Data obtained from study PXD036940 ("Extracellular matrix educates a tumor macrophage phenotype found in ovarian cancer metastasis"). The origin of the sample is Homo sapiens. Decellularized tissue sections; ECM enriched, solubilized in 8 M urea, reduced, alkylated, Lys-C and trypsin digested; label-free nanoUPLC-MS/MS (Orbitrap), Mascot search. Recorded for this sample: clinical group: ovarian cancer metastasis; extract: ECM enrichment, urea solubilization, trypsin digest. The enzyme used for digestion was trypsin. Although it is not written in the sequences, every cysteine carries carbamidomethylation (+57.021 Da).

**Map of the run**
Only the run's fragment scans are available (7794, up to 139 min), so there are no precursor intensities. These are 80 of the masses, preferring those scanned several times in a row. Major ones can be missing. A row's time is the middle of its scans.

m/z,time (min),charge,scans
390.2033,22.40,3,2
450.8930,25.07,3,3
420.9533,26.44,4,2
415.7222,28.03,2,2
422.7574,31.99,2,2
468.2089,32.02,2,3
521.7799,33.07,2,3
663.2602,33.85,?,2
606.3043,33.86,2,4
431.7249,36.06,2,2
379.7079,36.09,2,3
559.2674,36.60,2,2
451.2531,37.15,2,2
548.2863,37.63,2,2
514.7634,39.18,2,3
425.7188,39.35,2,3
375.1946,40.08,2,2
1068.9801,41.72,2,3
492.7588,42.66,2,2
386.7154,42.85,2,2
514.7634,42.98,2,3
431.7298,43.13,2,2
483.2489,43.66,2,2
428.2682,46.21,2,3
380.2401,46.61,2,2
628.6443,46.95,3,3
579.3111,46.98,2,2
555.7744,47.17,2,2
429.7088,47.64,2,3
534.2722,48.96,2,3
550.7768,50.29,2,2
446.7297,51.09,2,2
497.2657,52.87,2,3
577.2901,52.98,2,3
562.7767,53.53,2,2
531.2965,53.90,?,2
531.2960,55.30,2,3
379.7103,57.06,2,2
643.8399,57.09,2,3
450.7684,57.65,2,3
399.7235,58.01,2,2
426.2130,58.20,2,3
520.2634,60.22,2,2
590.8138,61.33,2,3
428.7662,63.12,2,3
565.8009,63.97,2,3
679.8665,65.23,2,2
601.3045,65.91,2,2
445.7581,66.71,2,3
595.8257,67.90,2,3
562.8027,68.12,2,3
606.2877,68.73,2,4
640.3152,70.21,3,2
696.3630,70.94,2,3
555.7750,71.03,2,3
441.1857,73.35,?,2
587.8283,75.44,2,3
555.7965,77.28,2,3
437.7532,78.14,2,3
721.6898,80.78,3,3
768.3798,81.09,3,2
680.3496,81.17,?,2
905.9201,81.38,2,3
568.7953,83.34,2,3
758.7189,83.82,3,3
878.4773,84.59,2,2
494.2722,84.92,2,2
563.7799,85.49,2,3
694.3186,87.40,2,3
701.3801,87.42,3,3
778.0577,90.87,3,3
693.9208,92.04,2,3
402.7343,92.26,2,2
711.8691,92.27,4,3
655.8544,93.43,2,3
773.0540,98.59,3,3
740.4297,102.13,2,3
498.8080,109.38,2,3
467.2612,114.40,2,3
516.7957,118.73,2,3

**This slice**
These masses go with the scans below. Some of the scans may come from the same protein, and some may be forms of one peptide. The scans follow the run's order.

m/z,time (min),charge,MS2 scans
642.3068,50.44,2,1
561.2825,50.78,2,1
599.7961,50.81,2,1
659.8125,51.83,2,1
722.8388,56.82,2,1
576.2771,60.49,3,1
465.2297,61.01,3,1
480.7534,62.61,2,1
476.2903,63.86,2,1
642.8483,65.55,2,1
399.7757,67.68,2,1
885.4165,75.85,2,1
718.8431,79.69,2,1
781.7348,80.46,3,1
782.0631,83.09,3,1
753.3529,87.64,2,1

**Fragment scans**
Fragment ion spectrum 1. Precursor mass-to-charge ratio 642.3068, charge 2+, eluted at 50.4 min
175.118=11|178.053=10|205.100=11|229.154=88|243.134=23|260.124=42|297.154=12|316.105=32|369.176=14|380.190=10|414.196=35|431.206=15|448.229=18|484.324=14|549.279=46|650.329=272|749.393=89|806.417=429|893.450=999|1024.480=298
Match: SATMSGVTTCLR
Match confidence: almost certain
From: Tubulin beta chain (TUBB, P07437) (or a close relative)
Identified fragments: 175.118 = y1 +R, 448.229 = y3 +CL, 549.279 = y4 +T, 650.329 = y5 +T, 749.393 = y6 +V, 806.417 = y7 +G, 893.450 = y8 +S, 1024.480 = y9 +M, 260.124 = b3 +SAT, 431.206 = y3-NH3

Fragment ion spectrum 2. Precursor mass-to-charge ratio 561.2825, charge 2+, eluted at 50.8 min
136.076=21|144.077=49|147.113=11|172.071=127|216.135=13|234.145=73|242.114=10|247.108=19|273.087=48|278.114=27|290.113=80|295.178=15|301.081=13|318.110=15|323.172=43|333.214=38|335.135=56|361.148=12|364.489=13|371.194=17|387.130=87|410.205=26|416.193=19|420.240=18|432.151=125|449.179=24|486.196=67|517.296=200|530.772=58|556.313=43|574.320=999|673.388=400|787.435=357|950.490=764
Match: (carb)-QYNVGPSVSK
Match confidence: more likely than not
From: Fibronectin (FN1, P02751), if the peptide is right
Identified fragments: 147.113 = y1 +K, 234.145 = y2 +S, 333.214 = y3 +V, 420.240 = y4 +S, 517.296 = y5 +P, 574.320 = y6 +G, 673.388 = y7 +V, 787.435 = y8 +N, 950.490 = y9 +Y, 172.071 = b1 +(carb)-Q, 335.135 = b2 +Y, 449.179 = b3 +N, 216.135 = y2-H2O, 556.313 = y6-H2O, 318.110 = b2-NH3, 432.151 = b3-NH3, 144.077 = a1, 242.114 = int. GPS, 278.114 = int. YN, 371.194 = int. PSVS, 136.076 = imm. Y

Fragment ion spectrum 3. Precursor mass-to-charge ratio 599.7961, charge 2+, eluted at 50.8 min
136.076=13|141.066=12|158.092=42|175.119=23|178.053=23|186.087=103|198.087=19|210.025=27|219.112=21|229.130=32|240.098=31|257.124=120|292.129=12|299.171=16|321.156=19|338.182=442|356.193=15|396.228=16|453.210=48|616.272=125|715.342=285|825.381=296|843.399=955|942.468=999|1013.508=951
Match: NAAVQVYDYR
Match confidence: almost certain
From: Major vault protein (MVP, Q14764)
Identified fragments: 175.119 = y1 +R, 338.182 = y2 +Y, 453.210 = y3 +D, 616.272 = y4 +Y, 715.342 = y5 +V, 843.399 = y6 +Q, 942.468 = y7 +V, 1013.508 = y8 +A, 186.087 = b2 +NA, 257.124 = b3 +A, 356.193 = b4 +V, 321.156 = y2-NH3, 825.381 = y6-H2O, 240.098 = b3-NH3, 158.092 = a2, 229.130 = a3, 299.171 = int. AVQ, 136.076 = imm. Y

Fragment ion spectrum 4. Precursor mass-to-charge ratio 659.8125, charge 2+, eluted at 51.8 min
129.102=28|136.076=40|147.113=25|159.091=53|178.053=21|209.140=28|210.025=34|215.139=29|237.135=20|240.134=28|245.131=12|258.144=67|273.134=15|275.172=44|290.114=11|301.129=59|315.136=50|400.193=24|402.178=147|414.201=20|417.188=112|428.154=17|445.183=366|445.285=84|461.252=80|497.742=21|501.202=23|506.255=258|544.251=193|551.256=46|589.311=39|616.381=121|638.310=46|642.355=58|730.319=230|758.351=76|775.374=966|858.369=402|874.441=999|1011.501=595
Match: (carb)-TYHVGEQWQK
Match confidence: highly likely
From: Fibronectin (FN1, P02751)
Identified fragments: 147.113 = y1 +K, 275.172 = y2 +Q, 461.252 = y3 +W, 589.311 = y4 +Q, 775.374 = y6 +GE, 874.441 = y7 +V, 1011.501 = y8 +H, 506.255 = y8^2, 445.183 = b3 +(carb)-TYH, 544.251 = b4 +V, 730.319 = b6 +GE, 858.369 = b7 +Q, 129.102 = y1-H2O, 258.144 = y2-NH3, 758.351 = y6-NH3, 497.742 = y8-NH3^2, 290.114 = b2-H2O, 417.188 = a3, 209.140 = int. HV-CO, 237.135 = int. HV, 273.134 = int. YH-CO, 301.129 = int. YH, 414.201 = int. VGEQ, 136.076 = imm. Y, 159.091 = imm. W

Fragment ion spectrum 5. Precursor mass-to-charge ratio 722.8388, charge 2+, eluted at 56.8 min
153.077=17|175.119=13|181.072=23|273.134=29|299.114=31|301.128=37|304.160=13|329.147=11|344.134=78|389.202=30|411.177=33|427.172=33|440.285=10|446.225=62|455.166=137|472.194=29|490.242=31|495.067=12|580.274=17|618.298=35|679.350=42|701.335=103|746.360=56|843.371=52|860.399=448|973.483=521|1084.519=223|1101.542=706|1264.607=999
Match: (carb)-HYQINQQWER
Match confidence: highly likely
From: Fibronectin (FN1, P02751)
Identified fragments: 175.119 = y1 +R, 304.160 = y2 +E, 490.242 = y3 +W, 618.298 = y4 +Q, 746.360 = y5 +Q, 860.399 = y6 +N, 973.483 = y7 +I, 1101.542 = y8 +Q, 1264.607 = y9 +Y, 181.072 = b1 +(carb)-H, 344.134 = b2 +Y, 472.194 = b3 +Q, 843.371 = y6-NH3, 1084.519 = y8-NH3, 455.166 = b3-NH3, 153.077 = a1

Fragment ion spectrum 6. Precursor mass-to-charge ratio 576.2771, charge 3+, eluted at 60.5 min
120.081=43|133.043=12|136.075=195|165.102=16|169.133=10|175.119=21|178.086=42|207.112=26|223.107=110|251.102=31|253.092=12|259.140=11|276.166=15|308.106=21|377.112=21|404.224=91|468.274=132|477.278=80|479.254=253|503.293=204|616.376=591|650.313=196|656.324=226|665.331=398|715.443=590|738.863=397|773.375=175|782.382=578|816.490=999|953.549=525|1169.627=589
Match: YSFCTDHTVLVQTR
Match confidence: almost certain
From: Fibronectin (FN1, P02751)
Identified fragments: 175.119 = y1 +R, 276.166 = y2 +T, 404.224 = y3 +Q, 503.293 = y4 +V, 616.376 = y5 +L, 715.443 = y6 +V, 816.490 = y7 +T, 953.549 = y8 +H, 477.278 = y8^2, 1169.627 = y10 +TD, 665.331 = y11^2 +C, 738.863 = y12^2 +F, 782.382 = y13^2 +S, 251.102 = b2 +YS, 259.140 = y2-NH3, 468.274 = y8-H2O^2, 656.324 = y11-H2O^2, 773.375 = y13-H2O^2, 223.107 = a2, 253.092 = int. DH, 308.106 = int. FC, 377.112 = int. CTD, 120.081 = imm. F, 133.043 = imm. C(cam), 136.075 = imm. Y

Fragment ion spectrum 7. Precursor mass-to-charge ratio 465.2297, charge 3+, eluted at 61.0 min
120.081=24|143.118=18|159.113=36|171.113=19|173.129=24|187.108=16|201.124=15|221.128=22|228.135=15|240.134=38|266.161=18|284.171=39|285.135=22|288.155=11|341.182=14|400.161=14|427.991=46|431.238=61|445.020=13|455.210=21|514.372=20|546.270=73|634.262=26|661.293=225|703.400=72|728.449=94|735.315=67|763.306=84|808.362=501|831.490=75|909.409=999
Match: GAVASVTFDDFHK
Match confidence: almost certain
From: Major vault protein (MVP, Q14764)
Identified fragments: 284.171 = y2 +HK, 431.238 = y3 +F, 546.270 = y4 +D, 661.293 = y5 +D, 808.362 = y6 +F, 909.409 = y7 +T, 455.210 = y7^2, 228.135 = b3 +GAV, 266.161 = y2-H2O, 143.118 = int. AV-CO, 159.113 = int. SV-CO, 171.113 = int. AV, 173.129 = int. VT-CO, 187.108 = int. SV, 201.124 = int. VT, 285.135 = int. FH, 288.155 = int. SVT, 400.161 = int. DFH, 120.081 = imm. F

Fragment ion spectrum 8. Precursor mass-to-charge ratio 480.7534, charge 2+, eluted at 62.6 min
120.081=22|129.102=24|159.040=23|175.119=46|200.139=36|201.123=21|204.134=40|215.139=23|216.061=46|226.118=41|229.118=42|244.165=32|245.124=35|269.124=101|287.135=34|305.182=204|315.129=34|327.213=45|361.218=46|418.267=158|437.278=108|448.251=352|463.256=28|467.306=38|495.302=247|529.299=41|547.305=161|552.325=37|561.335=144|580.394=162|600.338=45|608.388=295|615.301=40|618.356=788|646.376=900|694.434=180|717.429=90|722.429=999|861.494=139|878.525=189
Match: (carb)-DGVVEITGK
Match confidence: highly likely
From: Heat shock protein beta-1 (HSPB1, P04792)
Identified fragments: 204.134 = y2 +GK, 305.182 = y3 +T, 418.267 = y4 +I, 547.305 = y5 +E, 646.376 = y6 +V, 159.040 = b1 +(carb)-D, 216.061 = b2 +G, 315.129 = b3 +V, 129.102 = y1-H2O, 201.123 = y4-NH3^2, 529.299 = y5-H2O, 287.135 = a3

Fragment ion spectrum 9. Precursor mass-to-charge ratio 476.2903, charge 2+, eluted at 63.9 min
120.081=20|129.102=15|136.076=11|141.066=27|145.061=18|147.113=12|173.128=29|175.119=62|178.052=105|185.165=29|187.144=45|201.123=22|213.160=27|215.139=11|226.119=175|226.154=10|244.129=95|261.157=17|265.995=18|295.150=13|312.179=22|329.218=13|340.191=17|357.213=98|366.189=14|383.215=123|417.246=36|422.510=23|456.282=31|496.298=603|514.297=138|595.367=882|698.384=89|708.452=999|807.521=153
Match: (carb)-TVLVIAHR
Match confidence: highly likely
From: Antigen peptide transporter 2 (TAP2, Q03519) (or a close relative)
Identified fragments: 175.119 = y1 +R, 312.179 = y2 +H, 383.215 = y3 +A, 496.298 = y4 +I, 595.367 = y5 +V, 708.452 = y6 +L, 807.521 = y7 +V, 145.061 = b1 +(carb)-T, 244.129 = b2 +V, 357.213 = b3 +L, 456.282 = b4 +V, 295.150 = y2-NH3, 366.189 = y3-NH3, 226.119 = b2-H2O, 329.218 = a3, 185.165 = int. VL-CO, 213.160 = int. VL

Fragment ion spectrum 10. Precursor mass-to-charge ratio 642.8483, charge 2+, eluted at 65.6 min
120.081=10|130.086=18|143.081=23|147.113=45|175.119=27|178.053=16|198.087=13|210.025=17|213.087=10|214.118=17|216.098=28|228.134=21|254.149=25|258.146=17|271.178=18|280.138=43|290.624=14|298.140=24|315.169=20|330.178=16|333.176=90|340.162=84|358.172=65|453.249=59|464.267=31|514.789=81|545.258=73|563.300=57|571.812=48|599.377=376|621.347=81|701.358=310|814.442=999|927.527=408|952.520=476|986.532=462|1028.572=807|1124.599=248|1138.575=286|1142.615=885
Match: (carb)-VNTLIRPDGEK
Match confidence: highly likely
From: Large ribosomal subunit protein uL23 (RPL23A, P62750)
Identified fragments: 147.113 = y1 +K, 333.176 = y3 +GE, 545.258 = y5 +PD, 701.358 = y6 +R, 814.442 = y7 +I, 927.527 = y8 +L, 464.267 = y8^2, 1028.572 = y9 +T, 514.789 = y9^2, 1142.615 = y10 +N, 571.812 = y10^2, 143.081 = b1 +(carb)-V, 358.172 = b3 +NT, 952.520 = b8, 1138.575 = b10 +GE, 130.086 = y1-NH3, 258.146 = y2-H2O, 315.169 = y3-H2O, 1124.599 = y10-H2O, 563.300 = y10-NH3^2, 340.162 = b3-H2O, 453.249 = b4-H2O, 330.178 = a3, 198.087 = int. NT-H2O, 213.087 = int. PD, 216.098 = int. NT

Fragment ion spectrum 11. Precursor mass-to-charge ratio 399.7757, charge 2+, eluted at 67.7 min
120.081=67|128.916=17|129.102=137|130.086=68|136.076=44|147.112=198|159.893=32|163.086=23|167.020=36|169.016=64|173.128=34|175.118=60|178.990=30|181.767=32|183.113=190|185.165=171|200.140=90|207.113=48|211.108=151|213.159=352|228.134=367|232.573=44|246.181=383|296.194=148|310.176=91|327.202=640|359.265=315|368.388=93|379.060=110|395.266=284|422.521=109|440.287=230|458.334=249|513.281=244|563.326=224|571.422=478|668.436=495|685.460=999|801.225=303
Match: LNLVIVK
Match confidence: almost certain
From: Small ribosomal subunit protein eS6 (RPS6, P62753)
Identified fragments: 147.112 = y1 +K, 246.181 = y2 +V, 359.265 = y3 +I, 458.334 = y4 +V, 571.422 = y5 +L, 685.460 = y6 +N, 228.134 = b2 +LN, 440.287 = b4 +LV, 129.102 = y1-H2O, 130.086 = y1-NH3, 668.436 = y6-NH3, 211.108 = b2-NH3, 200.140 = a2, 185.165 = int. LV-CO, 213.159 = int. LV, 327.202 = int. NLV

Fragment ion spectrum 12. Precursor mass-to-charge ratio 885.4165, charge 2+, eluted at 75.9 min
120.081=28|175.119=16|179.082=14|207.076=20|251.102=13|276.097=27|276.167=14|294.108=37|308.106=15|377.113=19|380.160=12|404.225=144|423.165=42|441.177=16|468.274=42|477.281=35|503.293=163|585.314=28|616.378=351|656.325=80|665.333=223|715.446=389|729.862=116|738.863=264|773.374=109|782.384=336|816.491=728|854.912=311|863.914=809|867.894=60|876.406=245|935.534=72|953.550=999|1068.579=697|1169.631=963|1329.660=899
Compared with scan 6, the neutral mass is about 43.01 Da heavier. Shared peaks include that scan's y6, y7, y8, y8^2, y10, y11^2, y12^2 and y13^2. Shifted by that mass: scan 6's b2 to 294.108.
Match: (carb)-YSFCTDHTVLVQTR
Match confidence: highly likely
From: Fibronectin (FN1, P02751)
Identified fragments: 175.119 = y1 +R, 276.167 = y2 +T, 404.225 = y3 +Q, 503.293 = y4 +V, 616.378 = y5 +L, 715.446 = y6 +V, 816.491 = y7 +T, 953.550 = y8 +H, 477.281 = y8^2, 1068.579 = y9 +D, 1169.631 = y10 +T, 585.314 = y10^2, 1329.660 = y11 +C, 665.333 = y11^2, 738.863 = y12^2 +F, 782.384 = y13^2 +S, 207.076 = b1 +(carb)-Y, 294.108 = b2 +S, 441.177 = b3 +F, 935.534 = y8-H2O, 468.274 = y8-H2O^2, 656.325 = y11-H2O^2, 729.862 = y12-H2O^2, 773.374 = y13-H2O^2, 276.097 = b2-H2O, 423.165 = b3-H2O, 179.082 = a1, 876.406 = precursor-H2O^2, 308.106 = int. FC, 377.113 = int. CTD, 120.081 = imm. F

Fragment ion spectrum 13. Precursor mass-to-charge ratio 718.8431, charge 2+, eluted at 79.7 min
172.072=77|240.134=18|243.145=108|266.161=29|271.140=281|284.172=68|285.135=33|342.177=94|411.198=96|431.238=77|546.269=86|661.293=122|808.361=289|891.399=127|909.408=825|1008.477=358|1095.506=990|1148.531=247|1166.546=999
Relative to scan 7, this peptide measures about 43.00 Da heavier. The peaks in common include that scan's y2, y3, y4, y5, y6 and y7. Shifted by that mass: that scan's b3 to 271.140.
Match: (carb)-GAVASVTFDDFHK
Match confidence: highly likely
From: Major vault protein (MVP, Q14764)
Identified fragments: 284.172 = y2 +HK, 431.238 = y3 +F, 546.269 = y4 +D, 661.293 = y5 +D, 808.361 = y6 +F, 909.408 = y7 +T, 1008.477 = y8 +V, 1095.506 = y9 +S, 1166.546 = y10 +A, 172.072 = b2 +(carb)-GA, 271.140 = b3 +V, 342.177 = b4 +A, 266.161 = y2-H2O, 891.399 = y7-H2O, 1148.531 = y10-H2O, 411.198 = b5-H2O, 243.145 = a3, 285.135 = int. FH

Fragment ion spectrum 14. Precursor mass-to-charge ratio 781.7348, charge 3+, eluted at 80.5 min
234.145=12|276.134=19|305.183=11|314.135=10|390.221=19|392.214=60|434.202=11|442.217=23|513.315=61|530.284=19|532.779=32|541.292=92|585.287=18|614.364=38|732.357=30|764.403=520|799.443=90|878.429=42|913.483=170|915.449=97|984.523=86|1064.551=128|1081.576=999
Match: TETITGFQVDAVPANGQTPIQR
Match confidence: highly likely
From: Fibronectin (FN1, P02751)
Identified fragments: 513.315 = y4, 614.364 = y5 +T, 799.443 = y7 +GQ, 913.483 = y8 +N, 984.523 = y9 +A, 1081.576 = y10 +P, 541.292 = y10^2, 878.429 = b8, 1064.551 = y10-NH3, 532.779 = y10-NH3^2, 314.135 = b3-H2O, 585.287 = b6-H2O, 732.357 = b7-H2O, 276.134 = int. FQ, 434.202 = int. TGFQ

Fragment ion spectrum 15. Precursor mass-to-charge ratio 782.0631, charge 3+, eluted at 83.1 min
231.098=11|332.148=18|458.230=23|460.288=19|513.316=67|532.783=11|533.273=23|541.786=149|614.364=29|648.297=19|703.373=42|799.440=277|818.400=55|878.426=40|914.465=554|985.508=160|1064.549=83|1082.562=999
Relative to scan 14, this peptide measures about 0.98 Da heavier. Recurring here: that scan's b8, y4, y5 and y7. Moved by the same mass, divided by the ion's charge: that scan's y8 to 914.465, y9 to 985.508, y10 to 1082.562, y10^2 to 541.786.
Match: TETITGFQVDAVPAN(deam)GQTPIQR
Match confidence: highly likely
From: Fibronectin (FN1, P02751)
Identified fragments: 513.316 = y4, 614.364 = y5 +T, 799.440 = y7 +GQ, 914.465 = y8 +N(deam), 985.508 = y9 +A, 1082.562 = y10 +P, 541.786 = y10^2, 231.098 = b2 +TE, 332.148 = b3 +T, 878.426 = b8, 1064.549 = y10-H2O, 532.783 = y10-H2O^2, 533.273 = y10-NH3^2

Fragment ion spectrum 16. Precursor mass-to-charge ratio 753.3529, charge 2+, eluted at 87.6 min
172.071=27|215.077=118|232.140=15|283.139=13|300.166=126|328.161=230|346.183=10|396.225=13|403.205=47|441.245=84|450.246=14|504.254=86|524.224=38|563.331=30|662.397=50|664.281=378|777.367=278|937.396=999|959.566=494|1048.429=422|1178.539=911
Match: (carb)-GNLLQCICTGNGR
Match confidence: highly likely
From: Fibronectin (FN1, P02751)
Identified fragments: 232.140 = y2 +GR, 346.183 = y3 +N, 403.205 = y4 +G, 504.254 = y5 +T, 664.281 = y6 +C, 777.367 = y7 +I, 937.396 = y8 +C, 1178.539 = y10 +LQ, 215.077 = b2 +(carb)-GN, 328.161 = b3 +L, 441.245 = b4 +L, 1048.429 = y9-NH3, 524.224 = y9-H2O^2, 300.166 = a3, 172.071 = int. GN

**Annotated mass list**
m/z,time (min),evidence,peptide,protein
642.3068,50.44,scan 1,SATMSGVTTCLR,TUBB (or a close relative)
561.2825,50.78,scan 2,(carb)-QYNVGPSVSK (uncertain),"FN1, if the peptide is right"
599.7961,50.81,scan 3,NAAVQVYDYR,MVP
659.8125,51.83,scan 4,(carb)-TYHVGEQWQK,FN1
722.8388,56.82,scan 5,(carb)-HYQINQQWER,FN1
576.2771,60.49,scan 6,YSFCTDHTVLVQTR,FN1
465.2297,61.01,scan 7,GAVASVTFDDFHK,MVP
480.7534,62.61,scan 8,(carb)-DGVVEITGK,HSPB1
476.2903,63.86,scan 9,(carb)-TVLVIAHR,TAP2 (or a close relative)
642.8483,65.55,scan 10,(carb)-VNTLIRPDGEK,RPL23A
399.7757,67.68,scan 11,LNLVIVK,RPS6
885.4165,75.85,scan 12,(carb)-YSFCTDHTVLVQTR,FN1
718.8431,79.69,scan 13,(carb)-GAVASVTFDDFHK,MVP
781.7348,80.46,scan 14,TETITGFQVDAVPANGQTPIQR,FN1
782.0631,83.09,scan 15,TETITGFQVDAVPAN(deam)GQTPIQR,FN1
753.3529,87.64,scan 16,(carb)-GNLLQCICTGNGR,FN1

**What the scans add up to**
- Scans 3, 7 and 13: 2 peptides of Major vault protein (MVP, Q14764). These scans cover residues 465-474 and 581-593 of its 893 residues.
- Scans 4, 5, 6, 12, 14, 15 and 16: 5 peptides of Fibronectin (FN1, P02751). These scans cover residues 58-67, 253-265, 398-411, 1929-1950 and 2392-2401 of its 2477 residues. Scan 2 may belong here too.